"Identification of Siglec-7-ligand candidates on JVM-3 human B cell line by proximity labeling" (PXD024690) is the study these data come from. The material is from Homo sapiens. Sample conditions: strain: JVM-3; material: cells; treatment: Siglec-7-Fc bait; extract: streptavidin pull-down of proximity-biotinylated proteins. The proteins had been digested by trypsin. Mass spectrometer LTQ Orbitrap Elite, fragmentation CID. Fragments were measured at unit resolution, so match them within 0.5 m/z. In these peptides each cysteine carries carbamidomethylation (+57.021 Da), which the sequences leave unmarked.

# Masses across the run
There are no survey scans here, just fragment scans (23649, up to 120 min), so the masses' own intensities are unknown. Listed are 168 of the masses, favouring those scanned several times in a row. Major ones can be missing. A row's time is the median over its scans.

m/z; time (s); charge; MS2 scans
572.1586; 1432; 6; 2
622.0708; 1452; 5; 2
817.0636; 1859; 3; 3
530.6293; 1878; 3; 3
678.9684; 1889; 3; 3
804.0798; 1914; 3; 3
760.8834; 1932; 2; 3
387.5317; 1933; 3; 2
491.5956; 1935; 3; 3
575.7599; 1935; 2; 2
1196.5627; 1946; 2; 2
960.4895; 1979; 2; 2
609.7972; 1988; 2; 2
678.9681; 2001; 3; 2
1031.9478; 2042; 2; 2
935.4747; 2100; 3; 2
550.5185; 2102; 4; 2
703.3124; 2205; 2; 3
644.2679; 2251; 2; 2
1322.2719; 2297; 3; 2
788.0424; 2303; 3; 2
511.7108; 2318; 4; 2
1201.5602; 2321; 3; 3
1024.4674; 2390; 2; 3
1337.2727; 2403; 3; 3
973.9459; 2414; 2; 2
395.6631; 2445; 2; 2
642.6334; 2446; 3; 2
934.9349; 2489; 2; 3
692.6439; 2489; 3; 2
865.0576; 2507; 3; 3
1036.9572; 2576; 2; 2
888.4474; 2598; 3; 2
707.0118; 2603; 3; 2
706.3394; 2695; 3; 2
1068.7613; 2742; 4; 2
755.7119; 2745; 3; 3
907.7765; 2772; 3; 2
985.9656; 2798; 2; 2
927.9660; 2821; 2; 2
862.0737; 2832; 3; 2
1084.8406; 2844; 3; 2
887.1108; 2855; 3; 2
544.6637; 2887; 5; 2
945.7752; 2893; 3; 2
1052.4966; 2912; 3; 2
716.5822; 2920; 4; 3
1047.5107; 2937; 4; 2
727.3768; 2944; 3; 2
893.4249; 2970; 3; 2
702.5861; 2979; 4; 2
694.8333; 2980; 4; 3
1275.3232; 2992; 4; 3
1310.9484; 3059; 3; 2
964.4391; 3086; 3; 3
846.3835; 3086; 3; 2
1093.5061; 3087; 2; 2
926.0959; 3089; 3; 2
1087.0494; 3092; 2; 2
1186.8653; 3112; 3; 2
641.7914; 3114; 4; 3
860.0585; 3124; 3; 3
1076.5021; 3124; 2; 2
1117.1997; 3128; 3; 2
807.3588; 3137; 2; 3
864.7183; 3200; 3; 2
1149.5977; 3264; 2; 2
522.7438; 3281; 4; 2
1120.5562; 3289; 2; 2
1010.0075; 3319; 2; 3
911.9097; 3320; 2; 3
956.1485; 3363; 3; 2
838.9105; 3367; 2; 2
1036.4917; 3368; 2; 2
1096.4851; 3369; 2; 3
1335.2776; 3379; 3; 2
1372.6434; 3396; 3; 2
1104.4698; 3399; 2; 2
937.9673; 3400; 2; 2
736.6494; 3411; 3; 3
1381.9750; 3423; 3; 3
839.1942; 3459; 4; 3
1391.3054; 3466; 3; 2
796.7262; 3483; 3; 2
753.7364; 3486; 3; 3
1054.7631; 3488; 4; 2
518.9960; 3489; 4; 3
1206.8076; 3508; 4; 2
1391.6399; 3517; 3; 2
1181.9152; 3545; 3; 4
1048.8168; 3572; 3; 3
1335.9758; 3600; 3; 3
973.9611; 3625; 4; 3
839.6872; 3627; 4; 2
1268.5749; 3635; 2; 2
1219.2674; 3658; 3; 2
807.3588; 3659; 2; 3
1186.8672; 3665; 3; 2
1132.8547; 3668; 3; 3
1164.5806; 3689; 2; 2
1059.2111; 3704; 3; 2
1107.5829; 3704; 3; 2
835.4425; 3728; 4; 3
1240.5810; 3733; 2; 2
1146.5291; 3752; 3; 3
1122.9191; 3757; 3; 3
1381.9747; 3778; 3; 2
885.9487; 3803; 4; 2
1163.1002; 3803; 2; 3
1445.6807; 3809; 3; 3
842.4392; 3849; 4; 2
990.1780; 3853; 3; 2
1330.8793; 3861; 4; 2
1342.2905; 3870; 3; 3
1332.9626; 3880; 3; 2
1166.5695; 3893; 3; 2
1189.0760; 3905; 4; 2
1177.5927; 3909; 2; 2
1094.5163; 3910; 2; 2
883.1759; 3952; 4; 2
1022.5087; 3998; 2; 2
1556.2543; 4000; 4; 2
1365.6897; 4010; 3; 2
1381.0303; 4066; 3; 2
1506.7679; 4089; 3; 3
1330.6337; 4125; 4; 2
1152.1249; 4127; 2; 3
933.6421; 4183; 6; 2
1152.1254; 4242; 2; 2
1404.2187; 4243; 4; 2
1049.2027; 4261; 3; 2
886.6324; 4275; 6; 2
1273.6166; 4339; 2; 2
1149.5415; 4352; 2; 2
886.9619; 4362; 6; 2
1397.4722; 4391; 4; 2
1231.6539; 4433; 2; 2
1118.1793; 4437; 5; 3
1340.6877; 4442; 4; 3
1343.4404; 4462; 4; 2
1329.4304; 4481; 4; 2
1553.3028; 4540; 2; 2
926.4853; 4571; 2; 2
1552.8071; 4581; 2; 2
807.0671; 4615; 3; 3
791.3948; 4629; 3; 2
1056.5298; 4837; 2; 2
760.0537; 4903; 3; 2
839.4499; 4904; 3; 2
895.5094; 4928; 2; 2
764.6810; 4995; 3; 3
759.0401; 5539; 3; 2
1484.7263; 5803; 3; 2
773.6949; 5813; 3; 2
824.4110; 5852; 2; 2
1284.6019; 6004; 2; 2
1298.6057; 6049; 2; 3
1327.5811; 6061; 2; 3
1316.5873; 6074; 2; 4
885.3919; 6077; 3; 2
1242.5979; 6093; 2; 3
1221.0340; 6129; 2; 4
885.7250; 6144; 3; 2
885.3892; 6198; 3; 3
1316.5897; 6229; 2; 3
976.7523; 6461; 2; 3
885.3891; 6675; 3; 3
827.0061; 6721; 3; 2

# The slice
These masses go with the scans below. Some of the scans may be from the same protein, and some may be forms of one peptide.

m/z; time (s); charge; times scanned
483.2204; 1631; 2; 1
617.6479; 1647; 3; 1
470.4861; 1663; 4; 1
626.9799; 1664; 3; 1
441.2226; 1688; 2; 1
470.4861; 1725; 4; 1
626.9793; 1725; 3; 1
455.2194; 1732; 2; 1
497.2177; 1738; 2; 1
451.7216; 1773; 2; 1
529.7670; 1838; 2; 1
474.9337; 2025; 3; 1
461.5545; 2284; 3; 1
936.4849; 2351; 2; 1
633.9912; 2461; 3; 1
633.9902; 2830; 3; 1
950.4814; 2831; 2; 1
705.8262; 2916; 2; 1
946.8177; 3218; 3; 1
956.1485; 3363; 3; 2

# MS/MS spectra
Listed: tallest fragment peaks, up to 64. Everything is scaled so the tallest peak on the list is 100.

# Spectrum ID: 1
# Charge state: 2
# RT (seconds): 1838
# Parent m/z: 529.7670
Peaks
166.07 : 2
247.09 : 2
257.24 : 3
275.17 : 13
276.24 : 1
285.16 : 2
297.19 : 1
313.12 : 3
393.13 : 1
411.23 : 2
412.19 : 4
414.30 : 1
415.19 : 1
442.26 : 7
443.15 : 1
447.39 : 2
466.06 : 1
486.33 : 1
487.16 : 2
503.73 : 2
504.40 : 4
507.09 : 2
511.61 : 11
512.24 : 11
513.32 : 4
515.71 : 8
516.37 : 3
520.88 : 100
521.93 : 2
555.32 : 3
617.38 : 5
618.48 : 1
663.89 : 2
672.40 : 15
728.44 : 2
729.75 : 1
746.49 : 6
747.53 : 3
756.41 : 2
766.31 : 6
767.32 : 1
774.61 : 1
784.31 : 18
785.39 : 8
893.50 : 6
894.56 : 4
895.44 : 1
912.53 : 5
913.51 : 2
Possible sequences:
  [+27.9949]-HFELGGDKK: 90%
Protein: Large ribosomal subunit protein eL42 (RPL36A, P83881) (or a close relative)
Explained peaks: y(2) (275.17) | y(5) (504.40) | y(6) (617.38) | y(7) (746.49) | y(8) (893.50) | b(1) (166.07) | b(2) (313.12) | b(3) (442.26) | b(4) (555.32) | b(7) (784.31) | b(8) (912.53) | y(2)-H2O (257.24) | y(7)-H2O (728.44) | b(7)-H2O (766.31) | a(2) (285.16) | precursor-H2O^2 (520.88) | b(3) isotope (443.15) | y(6) isotope (618.48) | y(7) isotope (747.53) | b(7)-H2O isotope (767.32) | b(7) isotope (785.39) | b(8) isotope (913.51)

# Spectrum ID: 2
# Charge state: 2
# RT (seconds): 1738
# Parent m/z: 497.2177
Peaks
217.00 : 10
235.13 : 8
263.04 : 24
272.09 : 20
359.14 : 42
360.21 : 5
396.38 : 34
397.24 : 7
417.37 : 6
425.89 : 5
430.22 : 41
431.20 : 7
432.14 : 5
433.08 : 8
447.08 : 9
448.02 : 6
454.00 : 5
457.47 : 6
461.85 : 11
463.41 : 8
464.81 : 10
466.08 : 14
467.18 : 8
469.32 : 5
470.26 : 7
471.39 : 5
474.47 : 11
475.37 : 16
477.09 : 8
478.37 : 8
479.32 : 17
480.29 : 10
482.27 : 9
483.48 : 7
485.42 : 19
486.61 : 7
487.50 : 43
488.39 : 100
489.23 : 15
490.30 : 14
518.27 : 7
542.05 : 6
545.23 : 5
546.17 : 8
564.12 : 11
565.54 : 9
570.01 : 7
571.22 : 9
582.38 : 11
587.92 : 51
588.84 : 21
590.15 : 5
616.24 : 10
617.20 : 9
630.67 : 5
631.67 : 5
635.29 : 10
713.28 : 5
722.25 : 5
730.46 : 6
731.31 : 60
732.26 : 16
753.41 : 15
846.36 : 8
Possible sequences:
  FDS[+27.9949]DAASPR: 90%
Protein: HLA class I histocompatibility antigen, B alpha chain (HLA-B, P01889) (or a close relative)
Explained peaks: y(2) (272.09) | y(3) (359.14) | y(4) (430.22) | y(6) (616.24) | y(7) (731.31) | y(8) (846.36) | b(2) (263.04) | b(5) (564.12) | b(6) (635.29) | b(7) (722.25) | y(7)-H2O (713.28) | b(5)-H2O (546.17) | a(2) (235.13) | precursor-H2O^2 (488.39) | y(4) isotope (431.20) | y(7) isotope (732.26)

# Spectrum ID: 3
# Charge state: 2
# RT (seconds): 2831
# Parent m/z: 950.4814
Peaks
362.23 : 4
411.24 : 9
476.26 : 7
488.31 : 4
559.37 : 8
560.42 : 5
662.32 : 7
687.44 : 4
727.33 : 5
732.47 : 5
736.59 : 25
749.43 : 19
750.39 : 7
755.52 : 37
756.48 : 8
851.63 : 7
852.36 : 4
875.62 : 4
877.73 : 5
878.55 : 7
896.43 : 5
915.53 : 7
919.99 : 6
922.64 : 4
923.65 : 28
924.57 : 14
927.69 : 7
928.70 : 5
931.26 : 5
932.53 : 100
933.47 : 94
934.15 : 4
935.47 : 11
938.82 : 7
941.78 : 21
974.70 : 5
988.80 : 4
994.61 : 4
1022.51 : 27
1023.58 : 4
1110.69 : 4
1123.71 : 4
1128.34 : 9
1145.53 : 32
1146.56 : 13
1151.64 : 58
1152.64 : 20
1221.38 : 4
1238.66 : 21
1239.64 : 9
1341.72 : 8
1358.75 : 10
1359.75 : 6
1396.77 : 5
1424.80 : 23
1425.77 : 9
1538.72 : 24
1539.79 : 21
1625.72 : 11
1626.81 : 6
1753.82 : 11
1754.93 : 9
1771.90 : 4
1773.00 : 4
Possible sequences:
  [+27.9949]-AVTELGRPVAESWNSQK: 85%
  none of these: 15%
Protein: HLA class II histocompatibility antigen, DR beta 3 chain (HLA-DRB3, P79483)
Explained peaks: y(3) (362.23) | y(4) (476.26) | y(5) (662.32) | y(6) (749.43) | y(7) (878.55) | y(10) (1145.53) | y(12) (1358.75) | y(13)^2 (736.59) | y(15)^2 (851.63) | b(7) (755.52) | b(8) (852.36) | b(10) (1022.51) | b(11) (1151.64) | b(12) (1238.66) | b(13) (1424.80) | b(14) (1538.72) | b(15) (1625.72) | b(16) (1753.82) | y(6)-NH3 (732.47) | y(8)-NH3 (932.53) | y(12)-NH3 (1341.72) | b(4)-H2O (411.24) | a(9) (923.65) | a(10) (994.61) | a(11) (1123.71) | a(13) (1396.77) | precursor-H2O^2 (941.78) | y(6) isotope (750.39) | b(7) isotope (756.48) | b(10) isotope (1023.58) | y(10) isotope (1146.56) | b(11) isotope (1152.64) | b(12) isotope (1239.64) | y(12) isotope (1359.75) | b(13) isotope (1425.77) | b(14) isotope (1539.79) | b(15) isotope (1626.81) | b(16) isotope (1754.93)

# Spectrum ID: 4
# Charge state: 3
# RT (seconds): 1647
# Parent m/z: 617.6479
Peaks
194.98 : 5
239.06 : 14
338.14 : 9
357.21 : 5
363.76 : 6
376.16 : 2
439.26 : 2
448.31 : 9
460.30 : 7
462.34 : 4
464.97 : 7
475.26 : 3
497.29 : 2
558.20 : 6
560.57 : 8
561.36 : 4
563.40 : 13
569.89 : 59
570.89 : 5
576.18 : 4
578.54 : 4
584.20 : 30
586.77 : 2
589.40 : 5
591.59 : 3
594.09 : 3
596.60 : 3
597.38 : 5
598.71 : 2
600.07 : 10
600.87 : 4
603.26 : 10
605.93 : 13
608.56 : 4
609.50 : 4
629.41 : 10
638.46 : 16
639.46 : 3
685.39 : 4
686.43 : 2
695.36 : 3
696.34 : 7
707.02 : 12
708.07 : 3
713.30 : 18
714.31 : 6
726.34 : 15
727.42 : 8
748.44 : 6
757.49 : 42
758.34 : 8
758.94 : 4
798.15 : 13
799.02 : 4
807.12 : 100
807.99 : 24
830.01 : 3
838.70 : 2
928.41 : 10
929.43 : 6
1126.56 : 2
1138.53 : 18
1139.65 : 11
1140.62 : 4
Possible sequences:
  THVTHHPLSDHEATLR: 70%
  THVTHHPISDHEATLR: 30%
Protein: HLA class I histocompatibility antigen, B alpha chain (HLA-B, P01889) (or a close relative)
Explained peaks, taking the likeliest candidate: y(4) (460.30) | y(5) (589.40) | y(6) (726.34) | y(6)^2 (363.76) | y(8) (928.41) | y(10) (1138.53) | y(10)^2 (569.89) | y(11)^2 (638.46) | y(12)^2 (707.02) | y(13)^2 (757.49) | y(14)^2 (807.12) | y(15)^3 (584.20) | b(2) (239.06) | b(3) (338.14) | b(4) (439.26) | b(5) (576.18) | b(6) (713.30) | b(6)^2 (357.21) | b(8)^2 (462.34) | b(10)^2 (563.40) | y(11)-H2O^2 (629.41) | b(5)-H2O (558.20) | b(6)-H2O (695.36) | b(6) isotope (714.31) | y(6) isotope (727.42) | y(8) isotope (929.43) | y(10) isotope (1139.65)

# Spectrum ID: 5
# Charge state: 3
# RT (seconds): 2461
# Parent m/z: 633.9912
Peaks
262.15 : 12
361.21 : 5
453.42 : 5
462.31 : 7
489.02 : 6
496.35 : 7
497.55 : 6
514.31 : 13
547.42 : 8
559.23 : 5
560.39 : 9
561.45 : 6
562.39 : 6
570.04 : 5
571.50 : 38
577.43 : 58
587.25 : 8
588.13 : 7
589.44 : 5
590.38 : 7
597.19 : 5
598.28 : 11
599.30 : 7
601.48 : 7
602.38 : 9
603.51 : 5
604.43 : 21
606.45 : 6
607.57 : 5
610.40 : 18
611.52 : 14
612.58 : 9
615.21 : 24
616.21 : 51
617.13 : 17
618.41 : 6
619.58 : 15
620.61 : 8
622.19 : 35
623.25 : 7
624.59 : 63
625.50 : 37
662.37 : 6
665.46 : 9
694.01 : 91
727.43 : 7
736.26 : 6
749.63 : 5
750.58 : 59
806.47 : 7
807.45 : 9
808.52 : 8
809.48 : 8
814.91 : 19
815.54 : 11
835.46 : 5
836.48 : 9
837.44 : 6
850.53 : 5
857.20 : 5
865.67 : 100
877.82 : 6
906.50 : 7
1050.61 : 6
Possible sequences:
  AVTELGRPVAES[+27.9949]WNSQK: 85%
  none of these: 15%
Protein: HLA class II histocompatibility antigen, DR beta 3 chain (HLA-DRB3, P79483)
Explained peaks: y(5) (662.37) | y(10)^2 (587.25) | y(11)^2 (665.46) | y(12)^2 (694.01) | y(13)^2 (750.58) | y(14)^2 (814.91) | y(15)^2 (865.67) | y(15)^3 (577.43) | y(16)^3 (610.40) | b(5) (514.31) | b(6) (571.50) | b(7) (727.43) | b(9)^2 (462.31) | b(11)^2 (562.39) | b(5)-H2O (496.35) | b(8)-NH3 (807.45)

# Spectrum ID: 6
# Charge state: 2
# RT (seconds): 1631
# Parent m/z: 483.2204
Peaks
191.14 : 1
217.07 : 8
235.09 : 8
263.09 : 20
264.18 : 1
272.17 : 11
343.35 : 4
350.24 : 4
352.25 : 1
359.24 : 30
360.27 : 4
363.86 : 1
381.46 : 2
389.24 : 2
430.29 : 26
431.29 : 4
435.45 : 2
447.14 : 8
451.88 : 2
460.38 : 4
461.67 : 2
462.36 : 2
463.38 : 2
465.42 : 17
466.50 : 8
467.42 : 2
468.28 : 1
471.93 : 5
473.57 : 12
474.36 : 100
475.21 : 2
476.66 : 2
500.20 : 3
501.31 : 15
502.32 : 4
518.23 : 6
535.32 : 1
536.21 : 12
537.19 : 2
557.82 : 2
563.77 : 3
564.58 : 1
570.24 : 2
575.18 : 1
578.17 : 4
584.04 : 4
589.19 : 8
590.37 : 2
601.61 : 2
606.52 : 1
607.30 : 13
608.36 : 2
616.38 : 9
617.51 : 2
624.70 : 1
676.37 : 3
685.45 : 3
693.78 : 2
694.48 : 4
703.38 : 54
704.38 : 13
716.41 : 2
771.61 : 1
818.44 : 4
Against scan 2, this peptide measures about 27.99 Da lighter. Shared peaks include scan 2's b(2), y(2), y(3), y(4) and y(6). Shifted by that mass: that scan's b(5) to 536.21, b(6) to 607.30, y(7) to 703.38, y(8) to 818.44.
Possible sequences:
  FDSDAASPR: 99%
Protein: HLA class I histocompatibility antigen, B alpha chain (HLA-B, P01889) (or a close relative)
Explained peaks: y(2) (272.17) | y(3) (359.24) | y(4) (430.29) | y(5) (501.31) | y(6) (616.38) | y(7) (703.38) | y(8) (818.44) | b(2) (263.09) | b(3) (350.24) | b(5) (536.21) | b(6) (607.30) | y(7)-H2O (685.45) | b(4)-H2O (447.14) | b(5)-H2O (518.23) | b(6)-H2O (589.19) | b(7)-H2O (676.37) | a(2) (235.09) | precursor-H2O^2 (474.36) | y(3) isotope (360.27) | y(4) isotope (431.29) | y(5) isotope (502.32) | b(5) isotope (537.19) | b(6)-H2O isotope (590.37) | b(6) isotope (608.36) | y(6) isotope (617.51) | y(7) isotope (704.38)

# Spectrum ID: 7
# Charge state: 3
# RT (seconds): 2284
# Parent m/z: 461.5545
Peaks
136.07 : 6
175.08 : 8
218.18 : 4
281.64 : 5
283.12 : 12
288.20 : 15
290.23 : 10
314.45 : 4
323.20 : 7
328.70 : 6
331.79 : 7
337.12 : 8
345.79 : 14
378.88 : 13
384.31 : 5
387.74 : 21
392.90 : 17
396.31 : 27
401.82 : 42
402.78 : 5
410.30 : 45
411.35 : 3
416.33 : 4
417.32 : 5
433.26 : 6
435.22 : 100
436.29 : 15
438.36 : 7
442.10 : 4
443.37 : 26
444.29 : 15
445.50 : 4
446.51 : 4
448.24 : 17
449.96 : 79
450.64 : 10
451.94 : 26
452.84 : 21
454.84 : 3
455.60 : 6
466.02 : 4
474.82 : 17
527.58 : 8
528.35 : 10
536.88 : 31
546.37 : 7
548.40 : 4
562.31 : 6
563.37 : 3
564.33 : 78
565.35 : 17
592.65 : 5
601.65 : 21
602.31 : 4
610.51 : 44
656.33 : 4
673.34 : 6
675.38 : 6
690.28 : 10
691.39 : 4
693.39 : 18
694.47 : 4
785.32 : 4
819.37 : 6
Possible sequences:
  YFHNQEEFLR: 99%
Protein: HLA class II histocompatibility antigen, DR beta 3 chain (HLA-DRB3, P79483)
Explained peaks: y(1) (175.08) | y(2) (288.20) | y(3) (435.22) | y(3)^2 (218.18) | y(4) (564.33) | y(5) (693.39) | y(8)^2 (536.88) | y(9)^2 (610.51) | b(3) (448.24) | b(4) (562.31) | b(4)^2 (281.64) | b(5) (690.28) | b(5)^2 (345.79) | b(6) (819.37) | b(6)^2 (410.30) | b(7)^2 (474.82) | b(8)^2 (548.40) | y(4)-H2O (546.37) | y(5)-H2O (675.38) | a(2) (283.12) | b(5)-NH3^2 or b(5)-H2O^2 (337.12) | y(3) isotope (436.29) | y(4) isotope (565.35) | b(5) isotope (691.39) | y(5) isotope (694.47)

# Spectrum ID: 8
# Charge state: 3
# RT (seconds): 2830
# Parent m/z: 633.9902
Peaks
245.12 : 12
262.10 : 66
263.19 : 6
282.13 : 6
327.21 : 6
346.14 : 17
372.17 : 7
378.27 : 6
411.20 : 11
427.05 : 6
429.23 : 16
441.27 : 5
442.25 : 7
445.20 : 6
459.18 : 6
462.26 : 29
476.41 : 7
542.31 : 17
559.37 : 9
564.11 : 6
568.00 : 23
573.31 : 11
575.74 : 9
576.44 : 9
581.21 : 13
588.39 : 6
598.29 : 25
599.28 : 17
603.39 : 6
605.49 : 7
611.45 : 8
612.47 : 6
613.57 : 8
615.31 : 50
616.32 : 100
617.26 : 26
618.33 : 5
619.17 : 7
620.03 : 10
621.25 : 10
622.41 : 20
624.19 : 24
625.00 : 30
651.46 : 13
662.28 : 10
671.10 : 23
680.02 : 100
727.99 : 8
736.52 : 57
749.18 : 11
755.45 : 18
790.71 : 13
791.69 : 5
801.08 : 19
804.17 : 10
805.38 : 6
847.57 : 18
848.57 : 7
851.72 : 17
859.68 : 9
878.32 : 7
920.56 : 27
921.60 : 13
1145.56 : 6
The same neutral mass as scan 3, in a different charge state and at about the same time. The peaks in common include that scan's b(7), y(5), y(6), y(7), y(10), y(13)^2 and y(15)^2.
Possible sequences:
  [+27.9949]-AVTELGRPVAESWNSQK: 90%
Protein: HLA class II histocompatibility antigen, DR beta 3 chain (HLA-DRB3, P79483)
Explained peaks: y(5) (662.28) | y(6) (749.18) | y(7) (878.32) | y(10) (1145.56) | y(10)^2 (573.31) | y(11)^2 (651.46) | y(12)^2 (680.02) | y(13)^2 (736.52) | y(14)^2 (801.08) | y(15)^2 (851.72) | b(4) (429.23) | b(5) (542.31) | b(7) (755.45) | b(7)^2 (378.27) | b(8)^2 (427.05) | b(11)^2 (576.44) | b(12)^2 (620.03) | y(4)-NH3 (459.18) | y(12)-H2O^2 (671.10) | b(3)-H2O (282.13) | b(4)-H2O (411.20)

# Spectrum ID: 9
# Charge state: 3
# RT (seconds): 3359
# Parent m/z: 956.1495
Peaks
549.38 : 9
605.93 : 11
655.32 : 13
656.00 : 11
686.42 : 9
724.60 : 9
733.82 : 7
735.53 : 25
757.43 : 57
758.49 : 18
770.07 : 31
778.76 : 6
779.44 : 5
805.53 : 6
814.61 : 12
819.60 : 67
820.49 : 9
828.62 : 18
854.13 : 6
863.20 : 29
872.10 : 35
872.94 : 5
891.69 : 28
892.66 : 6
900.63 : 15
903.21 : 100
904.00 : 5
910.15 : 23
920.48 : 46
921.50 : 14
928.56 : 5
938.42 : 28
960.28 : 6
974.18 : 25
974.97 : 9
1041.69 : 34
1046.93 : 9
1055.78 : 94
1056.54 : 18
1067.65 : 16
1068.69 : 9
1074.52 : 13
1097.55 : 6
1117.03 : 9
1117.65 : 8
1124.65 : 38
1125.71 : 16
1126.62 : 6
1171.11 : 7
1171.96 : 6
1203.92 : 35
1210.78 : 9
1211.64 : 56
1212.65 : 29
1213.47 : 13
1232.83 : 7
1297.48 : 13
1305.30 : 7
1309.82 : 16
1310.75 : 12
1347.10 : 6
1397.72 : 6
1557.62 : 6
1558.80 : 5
Possible sequences:
  [+27.9949]-TQPLQHHNLLVCSVSGFYPGSIEVR: 40%
  T[+27.9949]QPLQHHNLLVCSVSGFYPGSIEVR: 30%
  none of these: 30%
Protein: HLA class II histocompatibility antigen, DR beta 3 chain (HLA-DRB3, P79483) (or a close relative), if the peptide is right
Explained peaks, taking the likeliest candidate: y(7) (757.43) | y(8) (920.48) | y(10) (1124.65) | y(11) (1211.64) | y(12)^2 (656.00) | y(13) (1397.72) | y(23)^2 (1305.30) | b(9) (1097.55) | b(9)^2 (549.38) | b(10) (1210.78) | b(10)^2 (605.93) | b(11) (1309.82) | b(11)^2 (655.32) | b(12)^2 (735.53) | b(14)^2 (828.62) | b(15)^2 (872.10) | b(16)^2 (900.63) | b(17)^2 (974.18) | b(18)^2 (1055.78) | b(22)^2 (1232.83) | b(23)^2 (1297.48) | b(13)-H2O^2 (770.07) | b(14)-H2O^2 (819.60) | b(15)-H2O^2 (863.20) | b(16)-H2O^2 (891.69) | y(9) or y(19)^2 (1067.65) | y(7) isotope (758.49) | y(8) isotope (921.50) | y(10) isotope (1125.71) | y(11) isotope (1212.65)

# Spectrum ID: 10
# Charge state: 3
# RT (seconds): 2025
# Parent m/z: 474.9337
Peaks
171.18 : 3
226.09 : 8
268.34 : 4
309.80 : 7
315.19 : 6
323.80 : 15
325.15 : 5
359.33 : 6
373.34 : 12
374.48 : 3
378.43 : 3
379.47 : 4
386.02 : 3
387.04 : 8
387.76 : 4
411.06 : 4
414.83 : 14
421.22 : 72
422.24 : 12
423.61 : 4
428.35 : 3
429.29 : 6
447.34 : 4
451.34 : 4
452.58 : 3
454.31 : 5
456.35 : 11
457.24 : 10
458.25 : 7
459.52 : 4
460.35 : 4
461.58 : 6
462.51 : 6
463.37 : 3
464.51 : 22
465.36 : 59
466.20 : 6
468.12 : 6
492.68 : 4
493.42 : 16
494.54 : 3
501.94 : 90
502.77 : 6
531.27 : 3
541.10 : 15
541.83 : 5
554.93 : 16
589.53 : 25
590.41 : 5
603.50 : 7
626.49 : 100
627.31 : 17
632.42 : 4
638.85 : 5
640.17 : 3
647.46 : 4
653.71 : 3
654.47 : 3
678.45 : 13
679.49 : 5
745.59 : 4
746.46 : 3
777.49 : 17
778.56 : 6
Possible sequences:
  [+27.9949]-RVHPQVTVYPAK: 85%
  none of these: 15%
Protein: HLA class II histocompatibility antigen, DR beta 3 chain (HLA-DRB3, P79483)
Explained peaks: y(3) (315.19) | y(6) (678.45) | y(7) (777.49) | y(9)^2 (501.94) | b(3) (421.22) | b(5)^2 (323.80) | b(6)^2 (373.34) | b(9)^2 (554.93) | b(7)-H2O^2 (414.83) | b(8)-H2O^2 (464.51) | b(3) isotope (422.24) | y(6) isotope (679.49) | y(7) isotope (778.56)

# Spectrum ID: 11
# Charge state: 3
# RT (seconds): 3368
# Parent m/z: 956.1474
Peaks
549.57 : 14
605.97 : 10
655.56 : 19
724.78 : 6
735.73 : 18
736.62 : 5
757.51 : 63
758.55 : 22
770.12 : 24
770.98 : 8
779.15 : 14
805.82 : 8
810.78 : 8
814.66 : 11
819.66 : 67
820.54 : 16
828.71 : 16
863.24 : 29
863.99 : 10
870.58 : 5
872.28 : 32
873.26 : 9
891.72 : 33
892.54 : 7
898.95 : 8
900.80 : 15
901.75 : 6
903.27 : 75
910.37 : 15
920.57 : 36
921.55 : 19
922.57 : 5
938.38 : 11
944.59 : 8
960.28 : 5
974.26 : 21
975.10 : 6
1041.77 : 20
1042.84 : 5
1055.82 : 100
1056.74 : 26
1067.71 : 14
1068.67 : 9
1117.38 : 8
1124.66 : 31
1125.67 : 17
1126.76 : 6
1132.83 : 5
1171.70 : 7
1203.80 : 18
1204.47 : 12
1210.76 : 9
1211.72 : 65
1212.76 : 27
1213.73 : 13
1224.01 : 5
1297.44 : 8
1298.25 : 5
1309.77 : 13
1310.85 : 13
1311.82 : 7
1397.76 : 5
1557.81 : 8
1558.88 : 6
Possible sequences:
  [+27.9949]-TQPLQHHNLLVCSVSGFYPGSIEVR: 50%
  T[+27.9949]QPLQHHNLLVCSVSGFYPGSIEVR: 10%
  none of these: 40%
Protein: HLA class II histocompatibility antigen, DR beta 3 chain (HLA-DRB3, P79483) (or a close relative), if the peptide is right
Explained peaks, taking the likeliest candidate: y(7) (757.51) | y(8) (920.57) | y(10) (1124.66) | y(11) (1211.72) | y(13) (1397.76) | y(14) (1557.81) | b(7) (870.58) | b(9)^2 (549.57) | b(10) (1210.76) | b(10)^2 (605.97) | b(11) (1309.77) | b(11)^2 (655.56) | b(12)^2 (735.73) | b(13)^2 (779.15) | b(14)^2 (828.71) | b(15)^2 (872.28) | b(16)^2 (900.80) | b(17)^2 (974.26) | b(18)^2 (1055.82) | b(20)^2 (1132.83) | b(23)^2 (1297.44) | b(13)-H2O^2 (770.12) | b(14)-H2O^2 (819.66) | b(15)-H2O^2 (863.24) | b(16)-H2O^2 (891.72) | y(9) or y(19)^2 (1067.71) | y(7) isotope (758.55) | y(8) isotope (921.55) | y(10) isotope (1125.67) | y(11) isotope (1212.76) | y(14) isotope (1558.88)

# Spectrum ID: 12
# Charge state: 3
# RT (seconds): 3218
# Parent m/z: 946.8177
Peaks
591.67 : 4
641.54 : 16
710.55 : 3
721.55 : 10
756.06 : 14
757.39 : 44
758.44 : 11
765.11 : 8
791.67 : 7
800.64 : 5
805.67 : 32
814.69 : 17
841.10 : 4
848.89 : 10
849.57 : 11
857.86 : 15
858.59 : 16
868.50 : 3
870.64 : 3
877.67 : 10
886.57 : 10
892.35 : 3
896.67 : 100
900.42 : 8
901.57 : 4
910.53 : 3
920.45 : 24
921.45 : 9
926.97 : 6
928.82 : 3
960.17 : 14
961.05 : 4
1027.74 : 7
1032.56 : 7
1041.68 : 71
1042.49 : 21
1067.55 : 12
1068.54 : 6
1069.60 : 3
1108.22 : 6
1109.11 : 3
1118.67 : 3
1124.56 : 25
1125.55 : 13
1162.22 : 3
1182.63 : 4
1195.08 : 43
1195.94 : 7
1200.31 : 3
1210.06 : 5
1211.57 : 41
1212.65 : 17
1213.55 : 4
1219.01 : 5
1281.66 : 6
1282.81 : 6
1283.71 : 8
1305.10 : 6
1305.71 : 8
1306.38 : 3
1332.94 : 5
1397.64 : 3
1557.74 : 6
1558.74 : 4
Possible sequences:
  TQPLQHHNLLVCSVSGFYPGSIEVR: 99%
Protein: HLA class II histocompatibility antigen, DR beta 3 chain (HLA-DRB3, P79483) (or a close relative)
Explained peaks: y(7) (757.39) | y(8) (920.45) | y(9) (1067.55) | y(10) (1124.56) | y(11) (1211.57) | y(13) (1397.64) | y(14) (1557.74) | y(21)^2 (1200.31) | y(23)^2 (1305.10) | b(10) (1182.63) | b(11) (1281.66) | b(11)^2 (641.54) | b(12)^2 (721.55) | b(14)^2 (814.69) | b(15)^2 (857.86) | b(16)^2 (886.57) | b(17)^2 (960.17) | b(18)^2 (1041.68) | b(20)^2 (1118.67) | b(21)^2 (1162.22) | b(13)-H2O^2 (756.06) | b(14)-H2O^2 (805.67) | b(15)-H2O^2 (848.89) | b(16)-H2O^2 (877.67) | y(7) isotope (758.44) | y(8) isotope (921.45) | y(9) isotope (1068.54) | y(10) isotope (1125.55) | y(11) isotope (1212.65) | b(11) isotope (1282.81) | y(14) isotope (1558.74)

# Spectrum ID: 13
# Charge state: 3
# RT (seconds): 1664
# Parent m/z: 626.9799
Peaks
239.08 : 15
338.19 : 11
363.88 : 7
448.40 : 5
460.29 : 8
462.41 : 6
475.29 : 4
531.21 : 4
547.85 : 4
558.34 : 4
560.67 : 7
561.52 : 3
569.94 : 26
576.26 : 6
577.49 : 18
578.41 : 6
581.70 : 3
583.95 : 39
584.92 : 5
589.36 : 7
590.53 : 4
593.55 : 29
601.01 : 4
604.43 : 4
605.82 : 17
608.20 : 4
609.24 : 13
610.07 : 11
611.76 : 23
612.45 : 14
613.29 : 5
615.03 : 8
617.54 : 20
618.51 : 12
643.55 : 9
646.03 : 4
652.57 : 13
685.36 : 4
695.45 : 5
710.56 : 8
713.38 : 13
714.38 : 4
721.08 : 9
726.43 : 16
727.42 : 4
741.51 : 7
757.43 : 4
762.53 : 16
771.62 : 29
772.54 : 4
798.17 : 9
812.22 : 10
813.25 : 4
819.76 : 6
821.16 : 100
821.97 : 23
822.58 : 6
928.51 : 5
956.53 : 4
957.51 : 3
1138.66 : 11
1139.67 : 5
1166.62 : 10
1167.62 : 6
Possible sequences:
  THVTHHPIS[+27.9949]DHEATLR: 45%
  THVTHHPLS[+27.9949]DHEATLR: 45%
Protein: HLA class I histocompatibility antigen, B alpha chain (HLA-B, P01889) (or a close relative)
Explained peaks, taking the likeliest candidate: y(4) (460.29) | y(5) (589.36) | y(6) (726.43) | y(6)^2 (363.88) | y(8) (956.53) | y(10) (1166.62) | y(10)^2 (583.95) | y(11)^2 (652.57) | y(12)^2 (721.08) | y(13)^2 (771.62) | y(14)^2 (821.16) | y(15)^3 (593.55) | b(2) (239.08) | b(3) (338.19) | b(5) (576.26) | b(6) (713.38) | b(8)^2 (462.41) | b(10)^2 (577.49) | b(11)^2 (646.03) | b(12)^2 (710.56) | y(11)-H2O^2 (643.55) | y(13)-H2O^2 (762.53) | b(5)-H2O (558.34) | b(6)-H2O (695.45) | a(6) (685.36) | b(6) isotope (714.38) | y(6) isotope (727.42) | y(10) isotope (1167.62)

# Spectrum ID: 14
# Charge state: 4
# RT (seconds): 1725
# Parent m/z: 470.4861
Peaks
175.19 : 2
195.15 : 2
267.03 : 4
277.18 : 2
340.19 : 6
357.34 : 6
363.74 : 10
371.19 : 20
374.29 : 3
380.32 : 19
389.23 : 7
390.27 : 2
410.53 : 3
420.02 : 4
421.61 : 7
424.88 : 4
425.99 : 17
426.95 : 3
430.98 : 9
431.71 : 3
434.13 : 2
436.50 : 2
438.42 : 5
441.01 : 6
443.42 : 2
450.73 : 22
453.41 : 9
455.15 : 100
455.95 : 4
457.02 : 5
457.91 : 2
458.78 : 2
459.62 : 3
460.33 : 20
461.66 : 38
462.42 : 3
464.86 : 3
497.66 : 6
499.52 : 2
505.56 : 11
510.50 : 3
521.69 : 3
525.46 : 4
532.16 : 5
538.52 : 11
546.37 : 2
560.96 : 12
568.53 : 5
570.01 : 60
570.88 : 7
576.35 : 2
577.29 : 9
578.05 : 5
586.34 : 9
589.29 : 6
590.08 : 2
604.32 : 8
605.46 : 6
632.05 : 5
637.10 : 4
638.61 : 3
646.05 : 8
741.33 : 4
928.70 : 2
Possible sequences:
  [+27.9949]-THVTHHPISDHEATLR: 40%
  [+27.9949]-THVTHHPLSDHEATLR: 40%
  none of these: 20%
Protein: HLA class I histocompatibility antigen, B alpha chain (HLA-B, P01889) (or a close relative)
Explained peaks, taking the likeliest candidate: y(1) (175.19) | y(3) (389.23) | y(4) (460.33) | y(5) (589.29) | y(6)^2 (363.74) | y(8)^2 (464.86) | y(10)^2 (570.01) | y(10)^3 (380.32) | y(11)^3 (425.99) | y(13)^3 (505.56) | y(14)^3 (538.52) | b(2) (267.03) | b(5) (604.32) | b(6) (741.33) | b(10)^2 (577.29) | b(11)^3 (430.98) | y(10)-H2O^2 (560.96) | b(5)-H2O (586.34) | b(6)^2 or y(3)-H2O (371.19) | y(3) isotope (390.27)

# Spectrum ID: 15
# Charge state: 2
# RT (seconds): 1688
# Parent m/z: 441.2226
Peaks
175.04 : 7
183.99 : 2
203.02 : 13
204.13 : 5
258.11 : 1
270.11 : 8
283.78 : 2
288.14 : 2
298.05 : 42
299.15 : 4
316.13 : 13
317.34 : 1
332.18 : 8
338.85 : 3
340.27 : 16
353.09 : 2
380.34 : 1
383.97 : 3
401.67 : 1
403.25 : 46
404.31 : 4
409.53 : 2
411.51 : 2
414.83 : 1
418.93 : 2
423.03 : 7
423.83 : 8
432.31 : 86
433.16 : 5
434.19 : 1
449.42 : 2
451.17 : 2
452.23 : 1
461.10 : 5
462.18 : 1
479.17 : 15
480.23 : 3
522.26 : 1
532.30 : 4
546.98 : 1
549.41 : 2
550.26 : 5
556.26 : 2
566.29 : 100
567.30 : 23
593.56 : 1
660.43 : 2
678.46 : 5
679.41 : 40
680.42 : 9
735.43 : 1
Possible sequences:
  DSLYAQGK: 99%
Protein: Large ribosomal subunit protein eL42 (RPL36A, P83881)
Explained peaks: y(2) (204.13) | y(3) (332.18) | y(4) (403.25) | y(5) (566.29) | y(6) (679.41) | y(6)^2 (340.27) | b(2) (203.02) | b(3) (316.13) | b(4) (479.17) | b(5) (550.26) | b(3)-H2O (298.05) | b(5)-H2O (532.30) | a(2) (175.04) | precursor-H2O^2 (432.31) | y(4) isotope (404.31) | b(4) isotope (480.23) | y(5) isotope (567.30) | y(6) isotope (680.42)

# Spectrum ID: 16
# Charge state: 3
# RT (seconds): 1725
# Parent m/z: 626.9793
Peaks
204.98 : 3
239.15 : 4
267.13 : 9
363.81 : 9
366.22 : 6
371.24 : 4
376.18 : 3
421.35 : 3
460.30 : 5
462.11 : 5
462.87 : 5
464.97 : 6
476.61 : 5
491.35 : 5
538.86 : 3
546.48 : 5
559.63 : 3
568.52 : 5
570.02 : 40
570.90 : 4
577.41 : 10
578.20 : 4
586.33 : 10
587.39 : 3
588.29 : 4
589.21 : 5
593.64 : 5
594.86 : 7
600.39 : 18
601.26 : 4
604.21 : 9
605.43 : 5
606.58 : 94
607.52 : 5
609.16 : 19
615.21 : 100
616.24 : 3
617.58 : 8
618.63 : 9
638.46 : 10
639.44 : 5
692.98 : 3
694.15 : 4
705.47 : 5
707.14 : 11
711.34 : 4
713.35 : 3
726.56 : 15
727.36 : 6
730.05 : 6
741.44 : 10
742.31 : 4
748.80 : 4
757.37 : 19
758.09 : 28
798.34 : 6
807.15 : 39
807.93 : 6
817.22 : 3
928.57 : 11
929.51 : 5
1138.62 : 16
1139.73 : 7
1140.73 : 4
Possible sequences:
  [+27.9949]-THVTHHPISDHEATLR: 40%
  [+27.9949]-THVTHHPLSDHEATLR: 40%
  T[+27.9949]HVTHHPISDHEATLR: 5%
Protein: HLA class I histocompatibility antigen, B alpha chain (HLA-B, P01889) (or a close relative)
Explained peaks, taking the likeliest candidate: y(4) (460.30) | y(6) (726.56) | y(6)^2 (363.81) | y(8) (928.57) | y(8)^2 (464.97) | y(10) (1138.62) | y(10)^2 (570.02) | y(11)^2 (638.46) | y(12)^2 (707.14) | y(13)^2 (757.37) | y(14)^2 (807.15) | b(2) (267.13) | b(3) (366.22) | b(5) (604.21) | b(6) (741.44) | b(10)^2 (577.41) | b(5)-H2O (586.33) | a(2) (239.15) | b(5)-H2O isotope (587.39) | y(6) isotope (727.36) | b(6) isotope (742.31) | y(8) isotope (929.51) | y(10) isotope (1139.73)

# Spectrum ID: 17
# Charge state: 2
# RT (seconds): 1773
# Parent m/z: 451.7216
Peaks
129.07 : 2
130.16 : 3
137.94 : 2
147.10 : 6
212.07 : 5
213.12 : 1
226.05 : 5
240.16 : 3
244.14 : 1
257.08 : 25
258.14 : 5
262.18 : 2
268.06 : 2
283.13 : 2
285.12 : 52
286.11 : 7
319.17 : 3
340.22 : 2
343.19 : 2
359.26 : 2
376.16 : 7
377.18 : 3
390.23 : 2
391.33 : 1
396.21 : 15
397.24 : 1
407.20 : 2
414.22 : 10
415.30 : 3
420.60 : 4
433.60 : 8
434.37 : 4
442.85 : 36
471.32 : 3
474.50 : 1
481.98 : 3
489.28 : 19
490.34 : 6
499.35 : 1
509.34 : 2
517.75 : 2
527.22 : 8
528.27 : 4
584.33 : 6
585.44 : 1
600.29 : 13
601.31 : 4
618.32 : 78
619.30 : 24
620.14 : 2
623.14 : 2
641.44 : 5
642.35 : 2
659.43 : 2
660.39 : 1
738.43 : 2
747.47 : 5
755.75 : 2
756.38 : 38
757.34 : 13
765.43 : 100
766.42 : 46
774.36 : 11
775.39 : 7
Possible sequences:
  HFELGGDK: 99%
Protein: Large ribosomal subunit protein eL42 (RPL36A, P83881) (or a close relative)
Explained peaks: y(1) (147.10) | y(2) (262.18) | y(3) (319.17) | y(4) (376.16) | y(5) (489.28) | y(6) (618.32) | y(7) (765.43) | b(2) (285.12) | b(3) (414.22) | b(4) (527.22) | b(5) (584.33) | b(6) (641.44) | b(7) (756.38) | y(1)-NH3 (130.16) | y(5)-H2O (471.32) | y(6)-H2O (600.29) | y(7)-H2O (747.47) | b(3)-H2O (396.21) | b(4)-H2O (509.34) | b(7)-H2O (738.43) | a(2) (257.08) | precursor-H2O^2 (442.85) | b(3)-H2O isotope (397.24) | b(3) isotope (415.30) | y(5) isotope (490.34) | b(5) isotope (585.44) | y(6) isotope (619.30) | b(6) isotope (642.35) | b(7) isotope (757.34) | y(7) isotope (766.42)

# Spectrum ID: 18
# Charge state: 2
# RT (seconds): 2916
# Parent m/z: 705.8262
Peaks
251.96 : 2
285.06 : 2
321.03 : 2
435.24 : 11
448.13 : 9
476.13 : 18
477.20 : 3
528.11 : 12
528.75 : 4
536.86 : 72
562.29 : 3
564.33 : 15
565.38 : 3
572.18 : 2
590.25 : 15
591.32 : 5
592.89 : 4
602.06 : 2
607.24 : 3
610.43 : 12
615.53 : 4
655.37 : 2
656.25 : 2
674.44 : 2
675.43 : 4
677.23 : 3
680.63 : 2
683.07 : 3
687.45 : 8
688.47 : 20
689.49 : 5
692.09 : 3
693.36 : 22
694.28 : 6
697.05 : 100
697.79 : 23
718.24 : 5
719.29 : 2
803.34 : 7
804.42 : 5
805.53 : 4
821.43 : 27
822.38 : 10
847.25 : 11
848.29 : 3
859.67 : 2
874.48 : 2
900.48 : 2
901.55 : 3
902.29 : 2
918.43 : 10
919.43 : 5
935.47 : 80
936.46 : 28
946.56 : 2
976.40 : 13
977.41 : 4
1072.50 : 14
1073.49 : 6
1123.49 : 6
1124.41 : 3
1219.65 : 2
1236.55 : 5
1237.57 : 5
Against scan 7, this peptide measures about 28.00 Da heavier. Shared peaks include scan 7's y(3), y(4), y(5), y(8)^2 and y(9)^2. Shifted by that mass: scan 7's b(3) to 476.13, b(4) to 590.25, b(5) to 718.24, b(6) to 847.25.
Possible sequences:
  [+27.9949]-YFHNQEEFLR: 90%
Protein: HLA class II histocompatibility antigen, DR beta 3 chain (HLA-DRB3, P79483)
Explained peaks: y(3) (435.24) | y(4) (564.33) | y(5) (693.36) | y(6) (821.43) | y(7) (935.47) | y(8) (1072.50) | y(8)^2 (536.86) | y(9)^2 (610.43) | b(3) (476.13) | b(4) (590.25) | b(5) (718.24) | b(6) (847.25) | b(7) (976.40) | b(8) (1123.49) | b(9) (1236.55) | y(5)-H2O (675.43) | y(6)-H2O (803.34) | y(7)-NH3 (918.43) | b(2)-H2O (321.03) | b(4)-H2O (572.18) | a(3) (448.13) | a(4) (562.29) | precursor-H2O^2 (697.05) | precursor-NH3^2 (697.79) | b(3) isotope (477.20) | y(4) isotope (565.38) | b(4) isotope (591.32) | y(5) isotope (694.28) | b(5) isotope (719.29) | y(6) isotope (822.38) | b(6) isotope (848.29) | y(7)-NH3 isotope (919.43) | y(7) isotope (936.46) | b(7) isotope (977.41) | y(8) isotope (1073.49) | b(8) isotope (1124.41) | b(9) isotope (1237.57)

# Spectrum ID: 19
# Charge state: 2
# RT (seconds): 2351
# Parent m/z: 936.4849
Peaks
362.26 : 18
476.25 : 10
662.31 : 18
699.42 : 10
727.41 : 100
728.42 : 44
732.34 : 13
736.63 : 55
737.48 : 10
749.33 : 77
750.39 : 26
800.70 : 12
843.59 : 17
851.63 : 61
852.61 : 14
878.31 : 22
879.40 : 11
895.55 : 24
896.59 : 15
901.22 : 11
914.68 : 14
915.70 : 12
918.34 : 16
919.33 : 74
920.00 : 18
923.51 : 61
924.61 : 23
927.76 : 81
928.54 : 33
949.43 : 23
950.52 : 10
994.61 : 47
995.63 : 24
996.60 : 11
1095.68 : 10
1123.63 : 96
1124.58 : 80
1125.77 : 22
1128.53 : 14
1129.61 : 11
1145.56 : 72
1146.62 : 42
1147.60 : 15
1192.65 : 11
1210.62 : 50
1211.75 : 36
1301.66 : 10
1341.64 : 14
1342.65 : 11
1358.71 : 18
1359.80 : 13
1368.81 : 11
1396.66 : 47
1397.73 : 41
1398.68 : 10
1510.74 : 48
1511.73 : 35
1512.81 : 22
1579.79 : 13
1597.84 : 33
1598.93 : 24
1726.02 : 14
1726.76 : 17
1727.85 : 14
Relative to scan 3, this peptide measures about 27.99 Da lighter. The peaks in common include scan 3's y(4), y(5), y(6), y(7), y(10), y(12), y(13)^2 and y(15)^2. Shifted by that mass: scan 3's b(7) to 727.41, b(10) to 994.61, b(11) to 1123.63, b(12) to 1210.62, b(13) to 1396.66.
Possible sequences:
  AVTELGRPVAESWNSQK: 99%
Protein: HLA class II histocompatibility antigen, DR beta 3 chain (HLA-DRB3, P79483)
Explained peaks: y(3) (362.26) | y(4) (476.25) | y(5) (662.31) | y(6) (749.33) | y(7) (878.31) | y(8) (949.43) | y(10) (1145.56) | y(11) (1301.66) | y(12) (1358.71) | y(13)^2 (736.63) | y(15)^2 (851.63) | y(16)^2 (901.22) | b(7) (727.41) | b(9) (923.51) | b(10) (994.61) | b(11) (1123.63) | b(12) (1210.62) | b(13) (1396.66) | b(14) (1510.74) | b(15) (1597.84) | y(6)-NH3 (732.34) | y(10)-NH3 (1128.53) | y(12)-NH3 (1341.64) | b(12)-H2O (1192.65) | b(15)-H2O (1579.79) | a(7) (699.42) | a(9) (895.55) | precursor-H2O^2 (927.76) | b(7) isotope (728.42) | y(6) isotope (750.39) | y(7) isotope (879.40) | b(9) isotope (924.61) | y(8) isotope (950.52) | b(10) isotope (995.63) | b(11) isotope (1124.58) | y(10)-NH3 isotope (1129.61) | y(10) isotope (1146.62) | b(12) isotope (1211.75) | y(12)-NH3 isotope (1342.65) | y(12) isotope (1359.80) | b(13) isotope (1397.73) | b(14) isotope (1511.73) | b(15) isotope (1598.93)

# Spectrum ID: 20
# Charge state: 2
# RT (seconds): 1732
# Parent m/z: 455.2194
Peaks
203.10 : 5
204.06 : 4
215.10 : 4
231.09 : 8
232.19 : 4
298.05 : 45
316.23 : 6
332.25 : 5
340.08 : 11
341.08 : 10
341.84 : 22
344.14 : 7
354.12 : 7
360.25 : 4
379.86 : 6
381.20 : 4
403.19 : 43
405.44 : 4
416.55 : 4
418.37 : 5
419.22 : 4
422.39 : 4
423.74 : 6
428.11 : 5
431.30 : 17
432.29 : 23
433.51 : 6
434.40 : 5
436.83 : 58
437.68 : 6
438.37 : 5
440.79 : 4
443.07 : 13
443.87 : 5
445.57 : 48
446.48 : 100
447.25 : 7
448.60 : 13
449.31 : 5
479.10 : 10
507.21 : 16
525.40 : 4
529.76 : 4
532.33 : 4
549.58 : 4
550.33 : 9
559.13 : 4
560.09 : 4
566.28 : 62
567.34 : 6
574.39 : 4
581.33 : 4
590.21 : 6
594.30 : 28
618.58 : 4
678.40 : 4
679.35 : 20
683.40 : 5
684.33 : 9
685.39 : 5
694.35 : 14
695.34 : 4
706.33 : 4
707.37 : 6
Possible sequences:
  DS[+27.9949]LYAQGK: 45%
  [+27.9949]-DSLYAQGK: 30%
  none of these: 25%
Protein: Large ribosomal subunit protein eL42 (RPL36A, P83881), if the peptide is right
Explained peaks, taking the likeliest candidate: y(3) (332.25) | y(4) (403.19) | y(5) (566.28) | y(6) (679.35) | b(2) (231.09) | b(3) (344.14) | b(4) (507.21) | b(6) (706.33) | a(2) (203.10) | a(3) (316.23) | precursor-H2O^2 (446.48) | y(5) isotope (567.34)

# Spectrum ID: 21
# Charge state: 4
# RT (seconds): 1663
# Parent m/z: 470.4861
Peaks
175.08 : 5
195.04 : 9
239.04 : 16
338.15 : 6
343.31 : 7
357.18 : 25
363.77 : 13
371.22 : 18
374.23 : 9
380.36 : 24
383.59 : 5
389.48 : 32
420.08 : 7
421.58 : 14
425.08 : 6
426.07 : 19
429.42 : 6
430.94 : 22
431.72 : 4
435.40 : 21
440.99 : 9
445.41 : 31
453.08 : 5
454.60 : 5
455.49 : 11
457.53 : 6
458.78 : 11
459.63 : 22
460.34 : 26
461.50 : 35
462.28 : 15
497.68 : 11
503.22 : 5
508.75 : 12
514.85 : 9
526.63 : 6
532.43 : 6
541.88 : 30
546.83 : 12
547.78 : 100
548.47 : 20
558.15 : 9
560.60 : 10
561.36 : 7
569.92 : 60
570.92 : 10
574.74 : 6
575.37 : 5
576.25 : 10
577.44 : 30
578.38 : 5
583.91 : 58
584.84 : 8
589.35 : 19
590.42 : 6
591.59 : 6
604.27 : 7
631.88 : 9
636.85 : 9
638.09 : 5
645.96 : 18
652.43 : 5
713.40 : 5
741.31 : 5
Possible sequences:
  THVTHHPIS[+27.9949]DHEATLR: 45%
  THVTHHPLS[+27.9949]DHEATLR: 40%
  none of these: 15%
Protein: HLA class I histocompatibility antigen, B alpha chain (HLA-B, P01889) (or a close relative)
Explained peaks, taking the likeliest candidate: y(1) (175.08) | y(3) (389.48) | y(4) (460.34) | y(5) (589.35) | y(6)^2 (363.77) | y(10)^2 (583.91) | y(11)^2 (652.43) | y(11)^3 (435.40) | y(13)^3 (514.85) | y(14)^3 (547.78) | b(2) (239.04) | b(3) (338.15) | b(5) (576.25) | b(6) (713.40) | b(10)^2 (577.44) | b(11)^2 (645.96) | y(3)-H2O (371.22) | b(11)-H2O^2 (636.85) | b(6)^2 or y(9)^3 (357.18) | y(5) isotope (590.42)

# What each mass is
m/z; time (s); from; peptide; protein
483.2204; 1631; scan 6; FDSDAASPR; HLA-B (or a close relative)
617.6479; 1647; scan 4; THVTHHPLSDHEATLR (I or L uncertain); HLA-B (or a close relative)
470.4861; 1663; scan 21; THVTHHPIS[+27.9949]DHEATLR (I or L uncertain); HLA-B (or a close relative)
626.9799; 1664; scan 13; THVTHHPIS[+27.9949]DHEATLR (I or L uncertain); HLA-B (or a close relative)
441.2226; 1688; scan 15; DSLYAQGK; RPL36A
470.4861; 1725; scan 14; [+27.9949]-THVTHHPISDHEATLR (I or L uncertain); HLA-B (or a close relative)
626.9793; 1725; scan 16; [+27.9949]-THVTHHPISDHEATLR (site uncertain); HLA-B (or a close relative)
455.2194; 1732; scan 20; DS[+27.9949]LYAQGK (only a guess); RPL36A, if the peptide is right
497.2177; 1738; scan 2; FDS[+27.9949]DAASPR; HLA-B (or a close relative)
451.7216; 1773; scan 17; HFELGGDK; RPL36A (or a close relative)
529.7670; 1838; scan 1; [+27.9949]-HFELGGDKK; RPL36A (or a close relative)
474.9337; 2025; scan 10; [+27.9949]-RVHPQVTVYPAK; HLA-DRB3
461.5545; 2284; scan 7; YFHNQEEFLR; HLA-DRB3
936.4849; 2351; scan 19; AVTELGRPVAESWNSQK; HLA-DRB3
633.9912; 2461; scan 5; AVTELGRPVAES[+27.9949]WNSQK; HLA-DRB3
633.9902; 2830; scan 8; [+27.9949]-AVTELGRPVAESWNSQK; HLA-DRB3
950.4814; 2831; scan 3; [+27.9949]-AVTELGRPVAESWNSQK; HLA-DRB3
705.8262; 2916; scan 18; [+27.9949]-YFHNQEEFLR; HLA-DRB3
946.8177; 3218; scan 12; TQPLQHHNLLVCSVSGFYPGSIEVR; HLA-DRB3 (or a close relative)
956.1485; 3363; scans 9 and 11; [+27.9949]-TQPLQHHNLLVCSVSGFYPGSIEVR (uncertain); HLA-DRB3 (or a close relative), if the peptide is right

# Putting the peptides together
- Scans 1, 15 and 17: 3 peptides of Large ribosomal subunit protein eL42 (RPL36A, P83881). These scans cover residues 31-38 and 90-98 of its 106 residues. 2 of the peptides could also come from a close relative. Scan 20 may belong here too.
- Scans 2, 4, 6, 13, 14, 16 and 21: 3 peptides of HLA class I histocompatibility antigen, B alpha chain (HLA-B, P01889). These scans cover residues 60-68 and 211-226 of its 362 residues. Each could also come from a close relative.
- Scans 3, 5, 7, 8, 10, 12, 18 and 19: 4 peptides of HLA class II histocompatibility antigen, DR beta 3 chain (HLA-DRB3, P79483). These scans cover residues 59-68, 78-94 and 123-159 of its 266 residues. 1 of the peptides could also come from a close relative. Scans 9 and 11 may belong here too.